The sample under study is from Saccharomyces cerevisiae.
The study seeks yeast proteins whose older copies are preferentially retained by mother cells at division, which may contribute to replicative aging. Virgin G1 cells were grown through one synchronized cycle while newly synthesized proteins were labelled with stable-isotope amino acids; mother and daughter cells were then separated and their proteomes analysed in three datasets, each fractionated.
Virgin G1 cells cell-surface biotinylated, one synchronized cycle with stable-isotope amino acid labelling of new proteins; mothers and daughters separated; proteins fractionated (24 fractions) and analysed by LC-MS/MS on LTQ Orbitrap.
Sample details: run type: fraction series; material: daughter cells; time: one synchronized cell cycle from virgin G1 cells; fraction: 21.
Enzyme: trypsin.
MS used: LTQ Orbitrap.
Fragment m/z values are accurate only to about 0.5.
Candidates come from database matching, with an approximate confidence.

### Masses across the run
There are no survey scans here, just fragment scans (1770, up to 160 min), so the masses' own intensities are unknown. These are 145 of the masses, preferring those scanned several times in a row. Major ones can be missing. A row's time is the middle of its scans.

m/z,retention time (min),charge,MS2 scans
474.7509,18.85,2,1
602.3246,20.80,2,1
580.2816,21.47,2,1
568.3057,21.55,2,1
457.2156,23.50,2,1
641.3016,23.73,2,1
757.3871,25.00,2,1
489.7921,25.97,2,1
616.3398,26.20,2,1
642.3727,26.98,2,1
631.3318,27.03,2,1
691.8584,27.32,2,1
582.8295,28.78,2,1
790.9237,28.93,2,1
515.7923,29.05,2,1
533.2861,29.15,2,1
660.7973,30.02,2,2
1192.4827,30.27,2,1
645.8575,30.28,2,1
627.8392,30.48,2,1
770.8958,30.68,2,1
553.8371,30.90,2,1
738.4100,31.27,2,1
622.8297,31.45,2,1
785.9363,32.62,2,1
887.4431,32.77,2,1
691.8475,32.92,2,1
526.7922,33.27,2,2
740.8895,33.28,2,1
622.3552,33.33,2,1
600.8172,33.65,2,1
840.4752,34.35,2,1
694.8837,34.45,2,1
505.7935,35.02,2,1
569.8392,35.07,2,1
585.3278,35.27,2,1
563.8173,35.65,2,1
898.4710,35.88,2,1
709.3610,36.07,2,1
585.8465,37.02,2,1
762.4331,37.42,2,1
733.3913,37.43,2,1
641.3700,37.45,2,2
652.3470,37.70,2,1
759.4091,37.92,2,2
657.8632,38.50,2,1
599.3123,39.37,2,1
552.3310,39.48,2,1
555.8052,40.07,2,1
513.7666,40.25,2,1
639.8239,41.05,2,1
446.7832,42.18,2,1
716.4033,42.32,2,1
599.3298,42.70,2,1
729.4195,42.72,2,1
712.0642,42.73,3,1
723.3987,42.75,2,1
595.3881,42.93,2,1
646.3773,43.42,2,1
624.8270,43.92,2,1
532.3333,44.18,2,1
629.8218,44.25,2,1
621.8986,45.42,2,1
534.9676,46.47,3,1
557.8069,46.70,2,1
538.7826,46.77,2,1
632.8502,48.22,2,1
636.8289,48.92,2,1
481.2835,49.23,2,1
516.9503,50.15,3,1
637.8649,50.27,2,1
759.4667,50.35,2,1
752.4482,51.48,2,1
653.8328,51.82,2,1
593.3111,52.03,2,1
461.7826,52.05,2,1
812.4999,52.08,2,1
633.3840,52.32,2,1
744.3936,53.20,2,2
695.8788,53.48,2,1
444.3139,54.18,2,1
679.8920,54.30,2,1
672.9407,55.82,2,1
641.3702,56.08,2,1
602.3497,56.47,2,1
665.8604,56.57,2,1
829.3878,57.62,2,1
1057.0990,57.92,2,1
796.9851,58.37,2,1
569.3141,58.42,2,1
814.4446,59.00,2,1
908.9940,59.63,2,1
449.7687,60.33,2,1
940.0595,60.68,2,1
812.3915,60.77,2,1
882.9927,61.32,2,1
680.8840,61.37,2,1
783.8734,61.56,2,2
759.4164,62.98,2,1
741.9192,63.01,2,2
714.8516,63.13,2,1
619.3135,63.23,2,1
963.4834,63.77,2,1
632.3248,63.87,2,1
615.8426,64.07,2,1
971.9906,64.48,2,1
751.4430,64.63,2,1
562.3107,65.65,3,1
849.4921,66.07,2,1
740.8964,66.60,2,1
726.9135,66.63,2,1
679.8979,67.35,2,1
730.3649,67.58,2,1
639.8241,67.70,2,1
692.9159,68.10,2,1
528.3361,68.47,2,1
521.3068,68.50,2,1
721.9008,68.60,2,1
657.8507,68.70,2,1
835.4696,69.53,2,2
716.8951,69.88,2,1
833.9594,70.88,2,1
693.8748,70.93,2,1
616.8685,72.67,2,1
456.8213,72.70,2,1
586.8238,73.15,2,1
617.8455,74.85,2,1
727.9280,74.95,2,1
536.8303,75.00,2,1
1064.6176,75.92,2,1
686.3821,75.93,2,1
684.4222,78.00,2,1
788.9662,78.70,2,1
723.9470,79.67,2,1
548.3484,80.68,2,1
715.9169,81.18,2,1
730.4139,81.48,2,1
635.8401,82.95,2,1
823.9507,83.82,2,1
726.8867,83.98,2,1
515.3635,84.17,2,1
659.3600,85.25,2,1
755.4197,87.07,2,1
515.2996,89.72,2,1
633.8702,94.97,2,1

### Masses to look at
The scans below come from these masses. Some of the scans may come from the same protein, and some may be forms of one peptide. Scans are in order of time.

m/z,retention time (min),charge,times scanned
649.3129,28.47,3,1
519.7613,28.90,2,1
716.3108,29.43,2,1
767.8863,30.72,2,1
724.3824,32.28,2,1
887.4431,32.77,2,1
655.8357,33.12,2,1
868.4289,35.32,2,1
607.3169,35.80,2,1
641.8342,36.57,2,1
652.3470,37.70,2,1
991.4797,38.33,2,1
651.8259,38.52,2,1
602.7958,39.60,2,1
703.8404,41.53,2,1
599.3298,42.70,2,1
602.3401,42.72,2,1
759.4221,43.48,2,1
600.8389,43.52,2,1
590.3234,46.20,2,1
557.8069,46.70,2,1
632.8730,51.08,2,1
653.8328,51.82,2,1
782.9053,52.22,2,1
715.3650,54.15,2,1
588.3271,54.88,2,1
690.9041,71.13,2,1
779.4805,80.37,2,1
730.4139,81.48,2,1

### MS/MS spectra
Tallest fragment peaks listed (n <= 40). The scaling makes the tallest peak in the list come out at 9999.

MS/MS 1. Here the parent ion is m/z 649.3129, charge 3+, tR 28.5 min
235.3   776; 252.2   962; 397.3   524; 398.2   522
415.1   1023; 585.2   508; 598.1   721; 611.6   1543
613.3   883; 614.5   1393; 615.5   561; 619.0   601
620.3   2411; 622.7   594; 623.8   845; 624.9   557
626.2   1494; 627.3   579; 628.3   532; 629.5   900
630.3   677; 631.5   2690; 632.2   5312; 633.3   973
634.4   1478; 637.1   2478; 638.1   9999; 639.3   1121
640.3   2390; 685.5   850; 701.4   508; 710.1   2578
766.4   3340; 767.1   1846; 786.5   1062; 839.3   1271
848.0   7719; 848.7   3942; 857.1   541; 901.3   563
Possible sequences:
#1 NHYITASNMQTSHQVSK, high, 99%
Protein: Fatty acyl-CoA synthetase and RNA processing-associated kinase 1 (FRK1, Q03002)
Peak assignments: 235.3 [b2-17], 252.2 [b2], 397.3 [b3-18], 415.1 [b3], 611.6 [y16^3+], 623.8 [y11^2+], 629.5 [b5], 631.5 [b11^2+], 685.5 [y6], 710.1 [y13^2+], 766.4 [y14^2+], 786.5 [y7], 848.0 [y15^2+], 857.1 [b15^2+]

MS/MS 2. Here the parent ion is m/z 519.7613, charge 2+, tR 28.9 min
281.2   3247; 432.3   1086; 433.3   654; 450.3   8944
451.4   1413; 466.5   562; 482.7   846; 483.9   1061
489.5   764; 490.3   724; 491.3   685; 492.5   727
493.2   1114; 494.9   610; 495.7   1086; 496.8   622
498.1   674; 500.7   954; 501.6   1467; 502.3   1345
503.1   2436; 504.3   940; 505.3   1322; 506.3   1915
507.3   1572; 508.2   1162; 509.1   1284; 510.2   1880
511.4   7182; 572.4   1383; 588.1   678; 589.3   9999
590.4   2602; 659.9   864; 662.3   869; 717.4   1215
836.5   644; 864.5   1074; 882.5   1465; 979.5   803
Possible sequences:
#1 RGYPDQFR, high, 98%
Protein: Glycogen [starch] synthase isoform 2 (GSY2, P27472)
Peak assignments: 432.3 [y3-18], 450.3 [y3], 451.4 [y3 13C], 589.3 [b5], 590.4 [b5 13C], 662.3 [y5], 717.4 [b6], 836.5 [a7], 864.5 [b7], 882.5 [y7]

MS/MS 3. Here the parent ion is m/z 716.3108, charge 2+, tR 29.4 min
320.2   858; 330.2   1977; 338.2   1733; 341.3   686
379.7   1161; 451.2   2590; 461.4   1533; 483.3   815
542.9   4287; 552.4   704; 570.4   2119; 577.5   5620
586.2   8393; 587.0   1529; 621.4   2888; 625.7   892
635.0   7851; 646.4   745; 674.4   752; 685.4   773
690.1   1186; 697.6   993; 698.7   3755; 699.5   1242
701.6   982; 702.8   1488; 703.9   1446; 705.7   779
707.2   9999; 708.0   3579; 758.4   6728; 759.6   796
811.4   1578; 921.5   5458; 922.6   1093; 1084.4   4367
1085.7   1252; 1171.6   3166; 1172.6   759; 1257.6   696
Possible sequences:
#1 YPSYYHC[Carbamidomethyl]NTAR, high, 99%
Protein: Heat shock protein 42 (HSP42, Q12329)
Peak assignments: 320.2 [a3], 330.2 [b3-18 or y3-17], 379.7 [y6^2+], 461.4 [y4], 483.3 [a4], 542.9 [y8^2+], 586.2 [y9^2+], 621.4 [y5], 635.0 [y10^2+], 646.4 [a5], 674.4 [b5], 707.2 [p-18^2+], 758.4 [y6], 759.6 [y6 13C], 811.4 [b6], 921.5 [y7], 922.6 [y7 13C], 1084.4 [y8], 1171.6 [y9], 1172.6 [y9 13C], 1257.6 [b10]

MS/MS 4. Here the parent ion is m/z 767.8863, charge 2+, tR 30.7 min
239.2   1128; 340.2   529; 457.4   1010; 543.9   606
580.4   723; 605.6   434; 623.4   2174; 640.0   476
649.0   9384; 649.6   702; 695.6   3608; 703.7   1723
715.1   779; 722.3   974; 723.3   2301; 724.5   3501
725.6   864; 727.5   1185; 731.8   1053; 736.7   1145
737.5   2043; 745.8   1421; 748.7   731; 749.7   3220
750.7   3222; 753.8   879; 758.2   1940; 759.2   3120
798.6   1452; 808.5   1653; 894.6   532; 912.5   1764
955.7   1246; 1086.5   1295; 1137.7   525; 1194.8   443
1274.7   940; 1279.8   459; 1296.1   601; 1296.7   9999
Possible sequences:
#1 THPLMFANPQHNK, high, 99%
Protein: Kelch repeat-containing protein 3 (KEL3, Q08979)
Peak assignments: 239.2 [b2], 543.9 [y9^2+], 580.4 [b5], 605.6 [y5-18], 623.4 [y5], 649.0 [y11^2+], 727.5 [b6], 737.5 [y6], 759.2 [p-18^2+], 798.6 [b7], 808.5 [y7], 894.6 [b8-18], 912.5 [b8], 955.7 [y8], 1086.5 [y9], 1137.7 [b10], 1274.7 [b11], 1279.8 [y11-17], 1296.7 [y11]

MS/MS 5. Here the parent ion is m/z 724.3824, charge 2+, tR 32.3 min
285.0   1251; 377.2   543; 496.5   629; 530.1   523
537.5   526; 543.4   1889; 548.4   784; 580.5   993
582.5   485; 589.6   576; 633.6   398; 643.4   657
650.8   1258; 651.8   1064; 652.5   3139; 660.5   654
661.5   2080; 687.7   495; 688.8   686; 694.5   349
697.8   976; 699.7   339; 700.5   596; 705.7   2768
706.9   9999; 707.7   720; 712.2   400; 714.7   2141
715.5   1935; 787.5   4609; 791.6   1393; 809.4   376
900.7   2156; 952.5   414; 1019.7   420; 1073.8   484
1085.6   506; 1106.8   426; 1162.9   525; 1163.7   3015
Possible sequences:
#1 FHGSLIGPHGTYR[Label:13C(6)], high, 99%
Protein: Protein SCP160 (SCP160, P06105)
Peak assignments: 285.0 [b2], 582.5 [y11^2+], 650.8 [y12^2+], 694.5 [b7-18], 712.2 [b7], 809.4 [b8], 1019.7 [y9], 1106.8 [y10], 1163.7 [y11]

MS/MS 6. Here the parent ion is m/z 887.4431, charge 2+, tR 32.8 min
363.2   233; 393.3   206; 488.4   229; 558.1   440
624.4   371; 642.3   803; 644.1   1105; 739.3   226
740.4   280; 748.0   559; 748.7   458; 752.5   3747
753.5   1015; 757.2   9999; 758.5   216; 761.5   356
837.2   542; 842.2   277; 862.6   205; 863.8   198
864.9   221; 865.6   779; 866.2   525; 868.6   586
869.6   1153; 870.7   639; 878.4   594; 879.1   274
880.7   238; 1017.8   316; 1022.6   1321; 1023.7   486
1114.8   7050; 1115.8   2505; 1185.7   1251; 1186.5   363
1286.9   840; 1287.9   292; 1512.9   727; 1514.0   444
Possible sequences:
#1 TC[Carbamidomethyl]PETAPHKPYVAFR, high, 99%
Protein: Ferrochelatase, mitochondrial (HEM15, P16622)
Peak assignments: 393.3 [y3], 488.4 [b4], 558.1 [y9^2+], 642.3 [b6-18], 644.1 [y11^2+], 739.3 [b7-18], 748.0 [y13-18^2+], 752.5 [y6], 753.5 [y6 13C], 757.2 [y13^2+], 837.2 [y14^2+], 862.6 [y7-18], 878.4 [p-18^2+], 880.7 [y7], 1017.8 [y8], 1022.6 [b9], 1023.7 [b9 13C], 1114.8 [y9], 1115.8 [y9 13C], 1185.7 [y10], 1186.5 [y10 13C], 1286.9 [y11], 1287.9 [y11 13C], 1512.9 [y13], 1514.0 [y13 13C]

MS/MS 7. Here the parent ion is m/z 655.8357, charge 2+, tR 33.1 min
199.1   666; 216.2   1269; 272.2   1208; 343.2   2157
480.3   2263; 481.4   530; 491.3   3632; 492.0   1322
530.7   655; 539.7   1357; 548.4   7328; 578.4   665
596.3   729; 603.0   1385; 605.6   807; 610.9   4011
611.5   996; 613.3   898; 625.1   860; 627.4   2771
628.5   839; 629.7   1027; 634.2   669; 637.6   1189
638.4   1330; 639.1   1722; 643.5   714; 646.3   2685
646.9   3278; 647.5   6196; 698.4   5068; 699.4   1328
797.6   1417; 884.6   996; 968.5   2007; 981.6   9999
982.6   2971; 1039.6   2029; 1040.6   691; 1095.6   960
Possible sequences:
#1 TNNPSVAFHAPR, high, 99%
Protein: Acetyl-coenzyme A synthetase 1 (ACS1, Q01574)
Peak assignments: 199.1 [b2-17], 216.2 [b2], 272.2 [y2], 343.2 [y3], 480.3 [y4], 481.4 [y4 13C], 491.3 [y9^2+], 548.4 [y10^2+], 596.3 [b6-17], 605.6 [y11^2+], 613.3 [b6], 627.4 [y5], 628.5 [y5 13C], 646.9 [p-18^2+], 698.4 [y6], 699.4 [y6 13C], 797.6 [y7], 884.6 [y8], 968.5 [b9], 981.6 [y9], 982.6 [y9 13C], 1039.6 [b10], 1040.6 [b10 13C], 1095.6 [y10]

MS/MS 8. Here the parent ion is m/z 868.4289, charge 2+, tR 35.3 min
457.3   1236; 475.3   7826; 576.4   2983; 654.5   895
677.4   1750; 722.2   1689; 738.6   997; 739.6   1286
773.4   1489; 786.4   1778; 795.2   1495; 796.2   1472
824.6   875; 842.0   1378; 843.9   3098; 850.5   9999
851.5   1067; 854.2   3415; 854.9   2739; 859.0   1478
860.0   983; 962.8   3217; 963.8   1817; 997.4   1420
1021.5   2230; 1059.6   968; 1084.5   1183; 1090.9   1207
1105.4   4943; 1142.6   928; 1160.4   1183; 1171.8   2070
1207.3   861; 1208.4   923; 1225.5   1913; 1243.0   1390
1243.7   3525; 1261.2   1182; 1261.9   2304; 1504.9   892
Possible sequences:
#1 FTASSASSSNLTTPGSSK[Label:13C(6)], medium, 70%
#2 something else, very low, 30%
Protein: Serine/threonine-protein kinase GIN4 (GIN4, Q12263), if the peptide is right
Peak assignments: 739.6 [b8], 795.2 [y17^2+], 1084.5 [y11], 1171.8 [y12], 1243.0 [y13]

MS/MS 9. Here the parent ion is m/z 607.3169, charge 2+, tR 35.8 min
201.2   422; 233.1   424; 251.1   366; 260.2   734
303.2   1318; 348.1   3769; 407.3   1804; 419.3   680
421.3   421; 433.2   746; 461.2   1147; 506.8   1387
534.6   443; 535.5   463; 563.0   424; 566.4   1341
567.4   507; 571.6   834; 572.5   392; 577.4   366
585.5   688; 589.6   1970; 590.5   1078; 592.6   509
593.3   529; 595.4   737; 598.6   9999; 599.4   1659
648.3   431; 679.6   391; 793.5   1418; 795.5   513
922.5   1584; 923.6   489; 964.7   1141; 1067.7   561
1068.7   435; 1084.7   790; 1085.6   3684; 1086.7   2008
Possible sequences:
#1 KYENIFGNTK, high, 99%
Protein: Nonsense-mediated mRNA decay protein 2 (NMD2, P38798)
Peak assignments: 419.3 [y4], 421.3 [b3], 566.4 [y5], 567.4 [y5 13C], 598.6 [p-18^2+], 648.3 [b5], 679.6 [y6], 793.5 [y7], 795.5 [b6], 922.5 [y8], 923.6 [y8 13C], 1085.6 [y9], 1086.7 [y9 13C]

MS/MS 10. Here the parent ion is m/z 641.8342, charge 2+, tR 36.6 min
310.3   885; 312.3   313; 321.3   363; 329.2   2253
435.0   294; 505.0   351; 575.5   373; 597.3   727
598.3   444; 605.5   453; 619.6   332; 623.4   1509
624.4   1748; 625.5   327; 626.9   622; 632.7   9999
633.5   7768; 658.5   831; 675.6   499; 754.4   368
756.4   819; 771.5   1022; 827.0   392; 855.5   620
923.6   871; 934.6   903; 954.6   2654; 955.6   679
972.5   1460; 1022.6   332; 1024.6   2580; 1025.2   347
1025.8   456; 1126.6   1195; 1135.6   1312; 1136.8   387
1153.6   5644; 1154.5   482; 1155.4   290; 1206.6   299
Possible sequences:
#1 RGDVVMIYSSR, high, 99%
Protein: L-2-aminoadipate reductase (LYS2, P07702)
Peak assignments: 312.3 [b3-17], 329.2 [b3], 632.7 [p-18^2+], 658.5 [b6], 754.4 [b7-17], 756.4 [y6], 771.5 [b7], 855.5 [y7], 934.6 [b8], 954.6 [y8], 955.6 [y8 13C], 1126.6 [y10]

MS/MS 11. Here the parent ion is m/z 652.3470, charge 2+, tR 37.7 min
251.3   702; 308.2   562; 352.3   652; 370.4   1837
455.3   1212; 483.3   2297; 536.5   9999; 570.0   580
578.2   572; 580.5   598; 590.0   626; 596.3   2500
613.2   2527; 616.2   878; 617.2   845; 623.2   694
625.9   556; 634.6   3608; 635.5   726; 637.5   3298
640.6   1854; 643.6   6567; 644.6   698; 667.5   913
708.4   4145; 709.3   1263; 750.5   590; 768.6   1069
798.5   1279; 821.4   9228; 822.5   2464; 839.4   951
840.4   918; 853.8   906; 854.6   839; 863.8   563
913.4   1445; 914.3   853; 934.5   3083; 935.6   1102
Possible sequences:
#1 MTHIIATGGGAFK, fairly high, 90%
Protein: Pantothenate kinase CAB1 (CAB1, Q04430)
Peak assignments: 352.3 [b3-18], 370.4 [b3], 455.3 [a4], 483.3 [b4], 536.5 [y6], 596.3 [b5], 637.5 [y7], 643.6 [p-18^2+], 667.5 [b6], 708.4 [y8], 709.3 [y8 13C], 750.5 [b7-18], 768.6 [b7], 821.4 [y9], 822.5 [y9 13C], 934.5 [y10], 935.6 [y10 13C]

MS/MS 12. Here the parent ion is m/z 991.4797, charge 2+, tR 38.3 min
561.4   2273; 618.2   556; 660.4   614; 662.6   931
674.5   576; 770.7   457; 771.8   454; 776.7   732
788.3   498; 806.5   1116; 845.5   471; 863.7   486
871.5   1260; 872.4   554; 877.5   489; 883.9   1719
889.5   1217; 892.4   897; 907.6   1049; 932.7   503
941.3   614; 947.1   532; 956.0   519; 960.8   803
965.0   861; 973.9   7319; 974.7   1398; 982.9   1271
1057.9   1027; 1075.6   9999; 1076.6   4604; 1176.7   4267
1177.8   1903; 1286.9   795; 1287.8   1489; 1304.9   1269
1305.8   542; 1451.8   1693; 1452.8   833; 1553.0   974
Possible sequences:
#1 TPGSSTFQTPTTNTPTTSR, high, 99%
Protein: DNA polymerase alpha subunit B (POL12, P38121)
Peak assignments: 561.4 [y5], 660.4 [b7-18], 662.6 [y6], 776.7 [y7], 788.3 [b8-18], 806.5 [b8], 877.5 [y8], 889.5 [b9-18], 907.6 [b9], 941.3 [y18^2+], 982.9 [p-18^2+], 1075.6 [y10], 1076.6 [y10 13C], 1176.7 [y11], 1177.8 [y11 13C], 1286.9 [y12-18], 1287.8 [y12-17], 1304.9 [y12], 1305.8 [y12 13C], 1451.8 [y13], 1452.8 [y13 13C], 1553.0 [y14]

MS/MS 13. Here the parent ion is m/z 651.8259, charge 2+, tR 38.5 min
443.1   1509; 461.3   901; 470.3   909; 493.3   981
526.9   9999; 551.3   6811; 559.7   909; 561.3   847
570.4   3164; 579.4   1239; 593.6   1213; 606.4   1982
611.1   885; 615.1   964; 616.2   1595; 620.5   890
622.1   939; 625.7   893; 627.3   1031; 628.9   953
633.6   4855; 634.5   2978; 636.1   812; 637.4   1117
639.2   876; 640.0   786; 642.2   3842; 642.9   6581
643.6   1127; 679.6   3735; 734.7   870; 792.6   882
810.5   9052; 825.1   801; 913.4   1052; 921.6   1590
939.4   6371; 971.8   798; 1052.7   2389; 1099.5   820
Possible sequences:
#1 YSIEMKPYSGK, high, 99%
Protein: Proteasome component ECM29 (ECM29, P38737)
Peak assignments: 470.3 [y8^2+], 493.3 [b4], 526.9 [y9^2+], 551.3 [y5], 570.4 [y10^2+], 606.4 [b5-18], 642.9 [p-18^2+], 679.6 [y6], 810.5 [y7], 939.4 [y8], 1052.7 [y9], 1099.5 [b9]

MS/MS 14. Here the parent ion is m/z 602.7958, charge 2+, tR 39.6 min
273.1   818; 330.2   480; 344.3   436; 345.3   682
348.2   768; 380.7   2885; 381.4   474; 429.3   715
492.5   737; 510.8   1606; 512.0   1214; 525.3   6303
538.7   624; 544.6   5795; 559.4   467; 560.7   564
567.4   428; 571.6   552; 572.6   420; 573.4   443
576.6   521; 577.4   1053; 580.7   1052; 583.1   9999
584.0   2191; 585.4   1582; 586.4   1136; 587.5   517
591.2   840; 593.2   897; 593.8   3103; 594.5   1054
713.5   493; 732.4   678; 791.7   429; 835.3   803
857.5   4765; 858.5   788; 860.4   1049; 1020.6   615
Possible sequences:
#1 SPYPHMFPTK, high, 99%
Protein: Thiosulfate sulfurtransferase TUM1 (TUM1, Q08686)
Peak assignments: 330.2 [b3-18], 345.3 [y3], 348.2 [b3], 380.7 [y6^2+], 429.3 [y7^2+], 492.5 [y4], 510.8 [y8^2+], 559.4 [y9^2+], 593.8 [p-18^2+], 713.5 [b6], 857.5 [y7], 858.5 [y7 13C], 860.4 [b7], 1020.6 [y8]

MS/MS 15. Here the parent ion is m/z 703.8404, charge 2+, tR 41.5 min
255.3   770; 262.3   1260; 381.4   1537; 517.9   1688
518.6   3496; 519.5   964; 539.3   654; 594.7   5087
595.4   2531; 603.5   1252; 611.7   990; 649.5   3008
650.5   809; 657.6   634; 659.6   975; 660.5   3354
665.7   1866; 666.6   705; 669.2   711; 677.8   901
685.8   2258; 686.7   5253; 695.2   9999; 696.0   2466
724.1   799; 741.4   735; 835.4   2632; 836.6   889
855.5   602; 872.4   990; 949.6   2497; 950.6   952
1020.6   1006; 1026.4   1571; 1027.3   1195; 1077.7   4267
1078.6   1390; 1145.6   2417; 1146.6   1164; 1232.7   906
Possible sequences:
#1 SNQGANWMHLSR[Label:13C(6)], high, 99%
Protein: Serine/threonine-protein kinase RIO2 (RIO2, P40160)
Peak assignments: 381.4 [y3], 518.6 [y4], 519.5 [y4 13C], 539.3 [y9^2+], 603.5 [y10^2+], 649.5 [y5], 650.5 [y5 13C], 660.5 [y11^2+], 695.2 [p-18^2+], 741.4 [b7-17], 835.4 [y6], 836.6 [y6 13C], 872.4 [b8-17], 949.6 [y7], 950.6 [y7 13C], 1020.6 [y8], 1077.7 [y9], 1078.6 [y9 13C]

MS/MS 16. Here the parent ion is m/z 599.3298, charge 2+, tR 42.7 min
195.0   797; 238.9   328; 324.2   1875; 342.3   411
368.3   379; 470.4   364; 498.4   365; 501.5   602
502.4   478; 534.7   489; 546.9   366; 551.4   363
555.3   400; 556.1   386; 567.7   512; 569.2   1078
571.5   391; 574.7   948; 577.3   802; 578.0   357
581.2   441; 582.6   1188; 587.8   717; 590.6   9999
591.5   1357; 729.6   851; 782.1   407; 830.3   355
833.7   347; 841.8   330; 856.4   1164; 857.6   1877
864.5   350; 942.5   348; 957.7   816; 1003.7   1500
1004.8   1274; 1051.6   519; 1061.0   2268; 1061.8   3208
Possible sequences:
#1 HGFQNINVLR, high, 98%
Protein: tRNA (guanine-N(7)-)-methyltransferase (TRM8, Q12009)
Peak assignments: 324.2 [b3-18], 342.3 [b3], 470.4 [b4], 501.5 [y4], 590.6 [p-18^2+], 856.4 [y7], 1003.7 [y8], 1061.0 [y9]

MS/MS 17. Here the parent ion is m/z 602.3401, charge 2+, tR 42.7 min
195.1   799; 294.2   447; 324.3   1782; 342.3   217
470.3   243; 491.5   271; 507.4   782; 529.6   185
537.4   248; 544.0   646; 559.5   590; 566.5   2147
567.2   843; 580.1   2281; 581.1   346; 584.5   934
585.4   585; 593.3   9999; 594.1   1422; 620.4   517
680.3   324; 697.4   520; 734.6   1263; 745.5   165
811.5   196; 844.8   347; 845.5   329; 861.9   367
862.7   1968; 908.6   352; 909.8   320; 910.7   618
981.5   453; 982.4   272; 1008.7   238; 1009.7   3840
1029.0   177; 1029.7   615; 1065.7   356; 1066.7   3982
Relative to scan 16, this peptide measures about 6.02 Da heavier. Shared peaks include scan 16's b3 and b4. Moved by the same mass: that scan's y4 to 507.4, y7 to 862.7, y8 to 1009.7, y9 to 1066.7.
Possible sequences:
#1 HGFQNINVLR[Label:13C(6)], high, 99%
Protein: tRNA (guanine-N(7)-)-methyltransferase (TRM8, Q12009)
Peak assignments: 195.1 [b2], 294.2 [y2], 324.3 [b3-18], 342.3 [b3], 470.3 [b4], 507.4 [y4], 566.5 [b5-18], 567.2 [b5-17], 584.5 [b5], 593.3 [p-18^2+], 620.4 [y5], 680.3 [b6-17], 697.4 [b6], 734.6 [y6], 811.5 [b7], 862.7 [y7], 910.7 [b8], 1009.7 [y8], 1066.7 [y9]

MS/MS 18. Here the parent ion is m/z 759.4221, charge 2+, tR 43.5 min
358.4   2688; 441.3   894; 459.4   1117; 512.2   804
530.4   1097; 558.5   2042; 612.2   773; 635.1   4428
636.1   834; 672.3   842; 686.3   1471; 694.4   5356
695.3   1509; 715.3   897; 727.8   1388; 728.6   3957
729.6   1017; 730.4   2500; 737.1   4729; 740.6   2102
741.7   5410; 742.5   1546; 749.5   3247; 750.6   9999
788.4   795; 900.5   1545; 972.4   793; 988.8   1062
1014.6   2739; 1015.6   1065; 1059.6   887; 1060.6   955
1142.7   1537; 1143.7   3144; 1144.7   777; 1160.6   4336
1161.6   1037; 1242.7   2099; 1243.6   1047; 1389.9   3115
Possible sequences:
#1 KFVENGISIATPNK, high, 99%
Protein: Homoserine dehydrogenase (HOM6, P31116)
Peak assignments: 358.4 [y3 or b3-17], 441.3 [y4-18], 459.4 [y4], 530.4 [y5], 730.4 [y7], 750.6 [p-18^2+], 788.4 [b7], 900.5 [y9], 1014.6 [y10], 1015.6 [y10 13C], 1059.6 [b10], 1142.7 [b11-18], 1143.7 [y11], 1144.7 [y11 13C], 1160.6 [b11], 1161.6 [b11 13C], 1242.7 [y12], 1243.6 [y12 13C], 1389.9 [y13]

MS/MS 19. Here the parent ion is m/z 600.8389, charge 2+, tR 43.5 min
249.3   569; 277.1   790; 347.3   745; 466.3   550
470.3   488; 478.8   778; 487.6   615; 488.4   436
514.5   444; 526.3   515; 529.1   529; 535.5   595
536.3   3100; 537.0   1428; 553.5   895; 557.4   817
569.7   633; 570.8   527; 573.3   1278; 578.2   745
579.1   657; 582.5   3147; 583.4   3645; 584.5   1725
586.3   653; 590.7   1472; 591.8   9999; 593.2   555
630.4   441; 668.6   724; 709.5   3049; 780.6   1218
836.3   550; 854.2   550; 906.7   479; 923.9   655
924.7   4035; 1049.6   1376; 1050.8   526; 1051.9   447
Possible sequences:
#1 IYGSAVGSLATR[Label:13C(6)], high, 99%
Protein: Heat shock protein 70 homolog LHS1 (LHS1, P36016)
Peak assignments: 249.3 [a2], 277.1 [b2], 466.3 [y4], 536.3 [y5-17], 553.5 [y5], 573.3 [b6-18], 591.8 [p-18^2+], 630.4 [b7-18], 709.5 [y7], 780.6 [y8], 906.7 [y10-18], 924.7 [y10]

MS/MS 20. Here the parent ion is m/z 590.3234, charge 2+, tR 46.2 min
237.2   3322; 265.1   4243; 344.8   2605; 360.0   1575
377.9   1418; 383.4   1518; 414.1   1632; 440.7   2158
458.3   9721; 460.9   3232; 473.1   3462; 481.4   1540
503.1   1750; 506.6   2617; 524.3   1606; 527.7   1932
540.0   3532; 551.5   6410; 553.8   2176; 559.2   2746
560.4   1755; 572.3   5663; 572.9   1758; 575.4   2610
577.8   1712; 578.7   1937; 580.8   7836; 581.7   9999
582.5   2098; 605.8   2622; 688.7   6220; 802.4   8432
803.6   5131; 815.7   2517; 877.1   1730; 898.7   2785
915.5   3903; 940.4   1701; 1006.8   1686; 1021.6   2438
Possible sequences:
#1 TYINHWLAR[Label:13C(6)], high, 99%
Protein: Dolichyl-phosphate-mannose--protein mannosyltransferase 2 (PMT2, P31382)
Peak assignments: 237.2 [a2], 265.1 [b2], 344.8 [y5^2+], 458.3 [y7^2+], 540.0 [y8^2+], 551.5 [y4], 581.7 [p-18^2+], 688.7 [y5], 802.4 [y6], 803.6 [y6 13C], 815.7 [b6], 898.7 [y7-17], 915.5 [y7]

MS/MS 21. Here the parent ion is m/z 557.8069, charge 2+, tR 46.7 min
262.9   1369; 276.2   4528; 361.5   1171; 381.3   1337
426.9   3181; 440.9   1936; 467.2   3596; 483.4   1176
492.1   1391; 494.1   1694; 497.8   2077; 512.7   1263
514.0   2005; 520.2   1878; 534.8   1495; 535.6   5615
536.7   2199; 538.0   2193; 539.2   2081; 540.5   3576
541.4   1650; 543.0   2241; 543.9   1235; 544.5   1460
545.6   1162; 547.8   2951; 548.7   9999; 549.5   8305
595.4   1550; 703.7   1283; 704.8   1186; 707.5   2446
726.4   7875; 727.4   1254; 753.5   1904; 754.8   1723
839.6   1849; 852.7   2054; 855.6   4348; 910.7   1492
Possible sequences:
#1 FGAIMQSNLK[Label:13C(6)], high, 99%
Protein: Leucine carboxyl methyltransferase 1 (PPM1, Q04081)
Peak assignments: 276.2 [b3], 467.2 [y4], 520.2 [b5], 548.7 [p-18^2+], 595.4 [y5], 726.4 [y6], 727.4 [y6 13C], 839.6 [y7], 910.7 [y8]

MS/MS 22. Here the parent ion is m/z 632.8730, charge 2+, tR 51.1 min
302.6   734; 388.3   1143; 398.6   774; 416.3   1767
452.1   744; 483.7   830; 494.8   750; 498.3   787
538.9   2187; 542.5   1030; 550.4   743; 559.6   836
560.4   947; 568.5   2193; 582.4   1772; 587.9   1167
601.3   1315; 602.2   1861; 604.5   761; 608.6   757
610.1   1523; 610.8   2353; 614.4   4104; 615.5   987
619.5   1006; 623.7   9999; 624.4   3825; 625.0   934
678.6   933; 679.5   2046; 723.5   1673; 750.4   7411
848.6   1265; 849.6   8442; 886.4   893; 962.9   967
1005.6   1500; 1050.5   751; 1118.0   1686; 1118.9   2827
Possible sequences:
#1 TSNIVAHYLIK[Label:13C(6)], high, 99%
Protein: L-2-aminoadipate reductase (LYS2, P07702)
Peak assignments: 388.3 [a4], 416.3 [b4], 498.3 [b5-17], 538.9 [y9^2+], 542.5 [y4], 568.5 [b6-18], 582.4 [y10^2+], 623.7 [p-18^2+], 679.5 [y5], 723.5 [b7], 750.4 [y6], 849.6 [y7], 886.4 [b8]

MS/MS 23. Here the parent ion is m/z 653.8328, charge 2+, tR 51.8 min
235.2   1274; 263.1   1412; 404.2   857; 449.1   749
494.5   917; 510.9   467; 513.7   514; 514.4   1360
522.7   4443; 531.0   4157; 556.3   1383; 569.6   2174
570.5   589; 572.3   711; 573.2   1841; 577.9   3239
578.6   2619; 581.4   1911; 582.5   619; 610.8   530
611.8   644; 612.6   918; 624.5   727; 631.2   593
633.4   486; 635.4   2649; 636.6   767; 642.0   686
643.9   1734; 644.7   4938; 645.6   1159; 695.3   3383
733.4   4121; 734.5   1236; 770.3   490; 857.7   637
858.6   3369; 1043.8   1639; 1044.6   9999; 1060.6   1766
Possible sequences:
#1 YVWYNSGGNLK[Label:13C(6)], high, 99%
Protein: Transcription initiation factor IIE subunit beta (TFA2, P36145)
Peak assignments: 235.2 [a2], 263.1 [b2], 449.1 [b3], 494.5 [y5], 522.7 [y9^2+], 572.3 [y10^2+], 581.4 [y6], 582.5 [y6 13C], 612.6 [b4], 644.7 [p-18^2+], 695.3 [y7], 858.6 [y8], 1044.6 [y9]

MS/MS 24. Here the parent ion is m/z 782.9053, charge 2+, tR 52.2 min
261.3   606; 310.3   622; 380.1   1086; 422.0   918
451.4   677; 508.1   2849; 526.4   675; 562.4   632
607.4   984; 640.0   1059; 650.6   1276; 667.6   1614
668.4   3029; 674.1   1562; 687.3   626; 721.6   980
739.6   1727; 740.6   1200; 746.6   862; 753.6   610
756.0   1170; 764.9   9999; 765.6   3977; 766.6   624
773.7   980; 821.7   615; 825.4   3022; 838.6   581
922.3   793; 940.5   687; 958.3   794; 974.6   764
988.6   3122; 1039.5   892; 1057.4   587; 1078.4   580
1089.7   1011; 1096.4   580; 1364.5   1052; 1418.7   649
Possible sequences:
#1 VTSSTTYSMVGALNK[Label:13C(6)], high, 99%
Protein: GDP-mannose transporter 1 (VRG4, P40107) (or a close relative)
Peak assignments: 380.1 [y3], 451.4 [y4], 508.1 [y5], 607.4 [y6], 674.1 [y13-18^2+], 773.7 [p-18^2+], 825.4 [y8], 940.5 [b9-18], 958.3 [b9], 988.6 [y9], 1039.5 [b10-18], 1057.4 [b10], 1089.7 [y10], 1096.4 [b11-18], 1364.5 [y13]

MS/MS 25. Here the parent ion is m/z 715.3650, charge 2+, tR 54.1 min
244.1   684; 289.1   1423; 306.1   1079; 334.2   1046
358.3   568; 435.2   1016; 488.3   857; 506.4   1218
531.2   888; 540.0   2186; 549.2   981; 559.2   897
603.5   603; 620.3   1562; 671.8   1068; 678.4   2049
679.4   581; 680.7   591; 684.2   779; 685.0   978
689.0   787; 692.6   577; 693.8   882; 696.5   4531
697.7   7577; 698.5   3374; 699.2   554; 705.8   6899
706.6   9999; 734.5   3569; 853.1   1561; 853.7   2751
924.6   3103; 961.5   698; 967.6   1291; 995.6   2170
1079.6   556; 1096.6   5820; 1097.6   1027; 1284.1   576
Possible sequences:
#1 WFTAALNNGSTNK[Label:13C(6)], low, 55%
#2 something else, low, 45%
Protein: N-terminal acetyltransferase A complex subunit NAT1 (NAT1, P12945), if the peptide is right
Peak assignments: 306.1 [a2], 334.2 [b2], 435.2 [b3], 488.3 [b4-18], 506.4 [b4], 540.0 [y11-18^2+], 549.2 [y11^2+ or a5], 559.2 [b5-18], 706.6 [p-18^2+], 853.7 [y8], 924.6 [y9], 995.6 [y10], 1079.6 [y11-17], 1096.6 [y11], 1097.6 [y11 13C]

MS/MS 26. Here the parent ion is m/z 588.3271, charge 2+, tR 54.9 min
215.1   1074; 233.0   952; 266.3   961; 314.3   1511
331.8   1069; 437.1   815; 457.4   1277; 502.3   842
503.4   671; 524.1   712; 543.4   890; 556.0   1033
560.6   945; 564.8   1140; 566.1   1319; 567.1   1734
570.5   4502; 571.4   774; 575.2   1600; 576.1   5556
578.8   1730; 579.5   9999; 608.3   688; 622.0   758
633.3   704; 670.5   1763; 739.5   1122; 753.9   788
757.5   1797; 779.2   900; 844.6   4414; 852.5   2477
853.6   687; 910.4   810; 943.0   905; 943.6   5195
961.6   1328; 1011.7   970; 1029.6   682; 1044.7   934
Possible sequences:
#1 MTVSSYQILK[Label:13C(6)], high, 99%
Protein: U3 small nucleolar RNA-associated protein 22 (UTP22, P53254)
Peak assignments: 215.1 [b2-18], 233.0 [b2], 266.3 [y2], 314.3 [b3-18], 579.5 [p-18^2+], 670.5 [y5], 739.5 [y6-18], 757.5 [y6], 844.6 [y7], 910.4 [b8], 943.6 [y8], 1044.7 [y9]

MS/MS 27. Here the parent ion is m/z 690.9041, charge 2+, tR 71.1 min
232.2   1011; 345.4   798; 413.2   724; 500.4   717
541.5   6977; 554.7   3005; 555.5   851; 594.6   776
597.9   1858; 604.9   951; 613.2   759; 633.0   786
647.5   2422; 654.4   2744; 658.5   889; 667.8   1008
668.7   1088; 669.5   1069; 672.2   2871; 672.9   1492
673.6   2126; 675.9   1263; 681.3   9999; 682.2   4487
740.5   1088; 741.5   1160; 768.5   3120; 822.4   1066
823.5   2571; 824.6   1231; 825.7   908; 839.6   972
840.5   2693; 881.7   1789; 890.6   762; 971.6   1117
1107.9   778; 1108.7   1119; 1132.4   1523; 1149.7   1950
Possible sequences:
#1 SVANQLNLPVLGR, high, 99%
Protein: 3-ketoacyl-CoA thiolase, peroxisomal (POT1, P27796)
Peak assignments: 232.2 [y2], 345.4 [y3], 500.4 [b5], 541.5 [y5], 597.9 [y11^2+], 647.5 [y12^2+], 654.4 [y6], 768.5 [y7], 822.4 [b8-18], 823.5 [b8-17], 824.6 [b8-17 13C], 840.5 [b8], 881.7 [y8], 1149.7 [b11]

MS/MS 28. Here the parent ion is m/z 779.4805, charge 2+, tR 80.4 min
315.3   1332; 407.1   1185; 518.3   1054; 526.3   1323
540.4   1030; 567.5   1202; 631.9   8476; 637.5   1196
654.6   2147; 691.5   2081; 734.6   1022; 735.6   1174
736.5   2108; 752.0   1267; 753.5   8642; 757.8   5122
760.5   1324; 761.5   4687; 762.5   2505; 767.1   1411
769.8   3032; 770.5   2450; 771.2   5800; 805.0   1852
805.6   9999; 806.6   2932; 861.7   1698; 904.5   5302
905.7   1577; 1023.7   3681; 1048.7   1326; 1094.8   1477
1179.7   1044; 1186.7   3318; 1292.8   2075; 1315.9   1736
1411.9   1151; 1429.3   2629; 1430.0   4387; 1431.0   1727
Possible sequences:
#1 K[Label:13C(6)]NEYLVPVVMILK[Label:13C(6)], medium, 80%
#2 something else, very low, 20%
Protein: DNA-directed RNA polymerase I subunit RPA135 (RPA135, P22138), if the peptide is right
Peak assignments: 637.5 [b5-17], 654.6 [b5], 691.5 [y6-17], 736.5 [b6-17], 753.5 [b6], 770.5 [p-18^2+], 805.6 [y7], 806.6 [y7 13C], 904.5 [y8], 905.7 [y8 13C], 1048.7 [b9], 1179.7 [b10], 1292.8 [b11]

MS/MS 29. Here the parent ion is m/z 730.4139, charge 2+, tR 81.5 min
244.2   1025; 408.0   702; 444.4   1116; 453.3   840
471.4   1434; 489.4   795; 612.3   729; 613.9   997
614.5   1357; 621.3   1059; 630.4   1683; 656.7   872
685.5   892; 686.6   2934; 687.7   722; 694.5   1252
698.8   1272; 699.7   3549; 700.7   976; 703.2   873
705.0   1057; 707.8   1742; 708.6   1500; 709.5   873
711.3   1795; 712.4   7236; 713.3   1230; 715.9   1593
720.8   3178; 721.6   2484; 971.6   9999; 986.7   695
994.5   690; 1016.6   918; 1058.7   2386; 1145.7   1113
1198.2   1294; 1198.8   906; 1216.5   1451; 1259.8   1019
Possible sequences:
#1 SLNSSPLFGLSIPK, high, 99%
Protein: DNA polymerase alpha subunit B (POL12, P38121)
Peak assignments: 244.2 [y2], 444.4 [y4], 471.4 [b5-18], 489.4 [b5], 614.5 [y6], 630.4 [y12^2+], 699.7 [b7], 700.7 [b7 13C], 971.6 [y9], 1016.6 [b10], 1058.7 [y10], 1145.7 [y11], 1198.8 [b12-18], 1216.5 [b12], 1259.8 [y12]

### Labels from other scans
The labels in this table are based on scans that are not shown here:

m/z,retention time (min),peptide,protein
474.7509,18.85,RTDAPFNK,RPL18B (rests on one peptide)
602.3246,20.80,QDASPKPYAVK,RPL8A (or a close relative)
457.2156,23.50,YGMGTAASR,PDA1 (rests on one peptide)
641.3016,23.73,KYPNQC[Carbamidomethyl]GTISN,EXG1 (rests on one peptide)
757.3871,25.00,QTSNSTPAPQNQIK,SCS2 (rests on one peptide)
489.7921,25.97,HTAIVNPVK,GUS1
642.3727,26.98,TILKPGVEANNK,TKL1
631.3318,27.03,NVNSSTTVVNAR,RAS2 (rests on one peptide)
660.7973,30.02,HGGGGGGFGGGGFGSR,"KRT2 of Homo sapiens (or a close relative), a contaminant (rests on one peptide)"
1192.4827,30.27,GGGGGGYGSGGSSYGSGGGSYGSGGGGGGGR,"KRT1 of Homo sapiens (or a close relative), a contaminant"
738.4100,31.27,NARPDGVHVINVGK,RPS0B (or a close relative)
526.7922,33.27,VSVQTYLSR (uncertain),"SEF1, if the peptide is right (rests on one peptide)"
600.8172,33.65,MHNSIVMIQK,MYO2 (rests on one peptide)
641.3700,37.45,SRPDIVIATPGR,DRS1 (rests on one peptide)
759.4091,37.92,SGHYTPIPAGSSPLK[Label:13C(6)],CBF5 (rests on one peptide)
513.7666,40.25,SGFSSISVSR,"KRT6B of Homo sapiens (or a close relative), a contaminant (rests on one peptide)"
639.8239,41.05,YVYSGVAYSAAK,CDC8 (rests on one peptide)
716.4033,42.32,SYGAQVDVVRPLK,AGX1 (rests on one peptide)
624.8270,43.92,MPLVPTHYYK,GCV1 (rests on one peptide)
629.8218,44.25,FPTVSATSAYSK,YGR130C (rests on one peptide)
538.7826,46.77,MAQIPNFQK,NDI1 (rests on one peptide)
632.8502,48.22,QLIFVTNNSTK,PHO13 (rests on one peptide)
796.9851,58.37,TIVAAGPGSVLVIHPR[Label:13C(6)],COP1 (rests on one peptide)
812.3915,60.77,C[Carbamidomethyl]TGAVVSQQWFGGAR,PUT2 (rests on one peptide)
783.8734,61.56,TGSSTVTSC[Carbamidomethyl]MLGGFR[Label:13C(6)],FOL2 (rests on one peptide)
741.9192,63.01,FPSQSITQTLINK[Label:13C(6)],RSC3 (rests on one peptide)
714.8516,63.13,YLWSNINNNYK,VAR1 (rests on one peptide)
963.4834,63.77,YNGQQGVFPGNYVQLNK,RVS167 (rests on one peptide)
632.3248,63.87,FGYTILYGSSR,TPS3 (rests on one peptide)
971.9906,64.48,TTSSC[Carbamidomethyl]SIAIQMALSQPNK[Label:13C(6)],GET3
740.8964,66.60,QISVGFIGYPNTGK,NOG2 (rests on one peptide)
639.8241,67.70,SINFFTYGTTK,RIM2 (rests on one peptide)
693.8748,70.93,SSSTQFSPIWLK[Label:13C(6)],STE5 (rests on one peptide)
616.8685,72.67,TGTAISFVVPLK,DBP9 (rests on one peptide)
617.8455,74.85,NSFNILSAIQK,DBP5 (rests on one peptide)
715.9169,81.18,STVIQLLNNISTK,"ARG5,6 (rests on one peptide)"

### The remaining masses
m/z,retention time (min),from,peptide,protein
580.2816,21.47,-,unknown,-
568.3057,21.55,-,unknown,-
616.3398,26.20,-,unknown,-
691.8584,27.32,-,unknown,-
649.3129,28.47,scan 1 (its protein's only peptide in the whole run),NHYITASNMQTSHQVSK,FRK1 (rests on one peptide)
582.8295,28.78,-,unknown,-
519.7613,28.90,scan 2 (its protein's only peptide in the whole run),RGYPDQFR,GSY2 (rests on one peptide)
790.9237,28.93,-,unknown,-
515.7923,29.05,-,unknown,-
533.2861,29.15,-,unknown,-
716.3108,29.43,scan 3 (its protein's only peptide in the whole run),YPSYYHC[Carbamidomethyl]NTAR,HSP42 (rests on one peptide)
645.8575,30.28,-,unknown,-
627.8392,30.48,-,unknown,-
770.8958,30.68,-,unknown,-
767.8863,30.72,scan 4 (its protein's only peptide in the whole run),THPLMFANPQHNK,KEL3 (rests on one peptide)
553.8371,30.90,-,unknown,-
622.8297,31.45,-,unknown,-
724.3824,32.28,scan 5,FHGSLIGPHGTYR[Label:13C(6)],SCP160
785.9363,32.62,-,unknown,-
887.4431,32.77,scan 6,TC[Carbamidomethyl]PETAPHKPYVAFR,HEM15
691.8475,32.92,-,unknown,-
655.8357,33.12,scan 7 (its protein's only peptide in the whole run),TNNPSVAFHAPR,ACS1 (rests on one peptide)
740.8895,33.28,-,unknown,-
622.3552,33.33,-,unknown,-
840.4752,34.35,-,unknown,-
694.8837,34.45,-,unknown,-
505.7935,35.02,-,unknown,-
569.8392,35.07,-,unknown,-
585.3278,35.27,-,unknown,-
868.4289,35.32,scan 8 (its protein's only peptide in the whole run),FTASSASSSNLTTPGSSK[Label:13C(6)] (uncertain),"GIN4, if the peptide is right (rests on one peptide)"
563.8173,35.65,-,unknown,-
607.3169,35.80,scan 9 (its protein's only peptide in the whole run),KYENIFGNTK,NMD2 (rests on one peptide)
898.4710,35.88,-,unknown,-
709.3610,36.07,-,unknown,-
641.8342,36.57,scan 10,RGDVVMIYSSR,LYS2
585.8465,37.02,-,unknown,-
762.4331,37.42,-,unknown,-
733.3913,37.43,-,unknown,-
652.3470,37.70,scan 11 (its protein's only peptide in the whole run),MTHIIATGGGAFK,CAB1 (rests on one peptide)
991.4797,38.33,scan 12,TPGSSTFQTPTTNTPTTSR,POL12
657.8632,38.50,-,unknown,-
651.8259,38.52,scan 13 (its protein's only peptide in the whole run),YSIEMKPYSGK,ECM29 (rests on one peptide)
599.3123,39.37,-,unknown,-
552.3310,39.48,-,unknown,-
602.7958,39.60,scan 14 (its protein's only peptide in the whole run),SPYPHMFPTK,TUM1 (rests on one peptide)
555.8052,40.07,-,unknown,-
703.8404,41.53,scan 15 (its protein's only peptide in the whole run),SNQGANWMHLSR[Label:13C(6)],RIO2 (rests on one peptide)
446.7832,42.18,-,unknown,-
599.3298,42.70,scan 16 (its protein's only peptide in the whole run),HGFQNINVLR,TRM8 (rests on one peptide)
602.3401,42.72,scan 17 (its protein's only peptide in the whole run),HGFQNINVLR[Label:13C(6)],TRM8 (rests on one peptide)
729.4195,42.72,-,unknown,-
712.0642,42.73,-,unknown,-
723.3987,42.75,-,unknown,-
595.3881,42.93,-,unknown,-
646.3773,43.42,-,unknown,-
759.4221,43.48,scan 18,KFVENGISIATPNK,HOM6
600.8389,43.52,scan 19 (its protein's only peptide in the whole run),IYGSAVGSLATR[Label:13C(6)],LHS1 (rests on one peptide)
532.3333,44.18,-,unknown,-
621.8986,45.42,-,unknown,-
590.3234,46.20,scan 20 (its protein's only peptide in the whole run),TYINHWLAR[Label:13C(6)],PMT2 (rests on one peptide)
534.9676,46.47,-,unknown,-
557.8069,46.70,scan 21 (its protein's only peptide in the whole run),FGAIMQSNLK[Label:13C(6)],PPM1 (rests on one peptide)
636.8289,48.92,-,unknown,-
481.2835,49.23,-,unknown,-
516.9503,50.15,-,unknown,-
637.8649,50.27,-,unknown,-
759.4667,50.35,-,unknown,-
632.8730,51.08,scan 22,TSNIVAHYLIK[Label:13C(6)],LYS2
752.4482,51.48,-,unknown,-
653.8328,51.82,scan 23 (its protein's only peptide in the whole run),YVWYNSGGNLK[Label:13C(6)],TFA2 (rests on one peptide)
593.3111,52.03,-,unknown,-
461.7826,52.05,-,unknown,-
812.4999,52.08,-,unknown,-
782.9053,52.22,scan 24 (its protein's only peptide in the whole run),VTSSTTYSMVGALNK[Label:13C(6)],VRG4 (or a close relative) (rests on one peptide)
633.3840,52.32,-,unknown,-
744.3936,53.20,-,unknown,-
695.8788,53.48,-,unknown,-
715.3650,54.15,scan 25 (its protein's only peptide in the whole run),WFTAALNNGSTNK[Label:13C(6)] (uncertain),"NAT1, if the peptide is right (rests on one peptide)"
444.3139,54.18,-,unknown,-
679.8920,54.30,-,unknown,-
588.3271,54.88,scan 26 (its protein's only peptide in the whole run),MTVSSYQILK[Label:13C(6)],UTP22 (rests on one peptide)
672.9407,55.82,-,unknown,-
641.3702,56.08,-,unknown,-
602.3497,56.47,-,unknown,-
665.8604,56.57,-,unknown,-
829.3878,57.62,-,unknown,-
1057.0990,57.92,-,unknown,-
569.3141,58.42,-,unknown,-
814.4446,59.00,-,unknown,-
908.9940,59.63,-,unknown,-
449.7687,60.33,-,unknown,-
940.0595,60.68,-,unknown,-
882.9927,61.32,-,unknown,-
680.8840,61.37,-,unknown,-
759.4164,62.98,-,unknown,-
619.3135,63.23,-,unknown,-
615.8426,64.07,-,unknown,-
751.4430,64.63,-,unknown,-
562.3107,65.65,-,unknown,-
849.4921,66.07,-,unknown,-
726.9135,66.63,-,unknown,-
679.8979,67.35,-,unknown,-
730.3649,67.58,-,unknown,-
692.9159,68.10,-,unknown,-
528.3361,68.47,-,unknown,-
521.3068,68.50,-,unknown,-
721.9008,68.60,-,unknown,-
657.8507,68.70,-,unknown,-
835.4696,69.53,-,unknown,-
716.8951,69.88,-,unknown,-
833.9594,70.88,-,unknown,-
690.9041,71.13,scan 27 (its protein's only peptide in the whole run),SVANQLNLPVLGR,POT1 (rests on one peptide)
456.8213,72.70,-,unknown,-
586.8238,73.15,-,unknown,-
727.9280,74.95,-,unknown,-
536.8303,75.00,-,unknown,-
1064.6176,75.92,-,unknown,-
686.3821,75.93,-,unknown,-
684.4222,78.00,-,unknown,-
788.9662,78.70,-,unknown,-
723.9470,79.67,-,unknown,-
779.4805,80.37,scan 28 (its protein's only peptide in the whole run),K[Label:13C(6)]NEYLVPVVMILK[Label:13C(6)] (uncertain),"RPA135, if the peptide is right (rests on one peptide)"
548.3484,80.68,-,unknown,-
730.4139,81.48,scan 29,SLNSSPLFGLSIPK,POL12
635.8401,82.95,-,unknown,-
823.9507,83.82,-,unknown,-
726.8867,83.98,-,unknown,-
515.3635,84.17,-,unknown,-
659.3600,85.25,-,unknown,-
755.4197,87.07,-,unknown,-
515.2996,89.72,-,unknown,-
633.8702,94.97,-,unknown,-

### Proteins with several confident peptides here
- Scans 10 and 22: 2 peptides of L-2-aminoadipate reductase (LYS2, P07702). These scans cover residues 278-288 and 293-303 of its 1392 residues.
- Scans 12 and 29: 2 peptides of DNA polymerase alpha subunit B (POL12, P38121). These scans cover residues 97-110 and 177-195 of its 705 residues.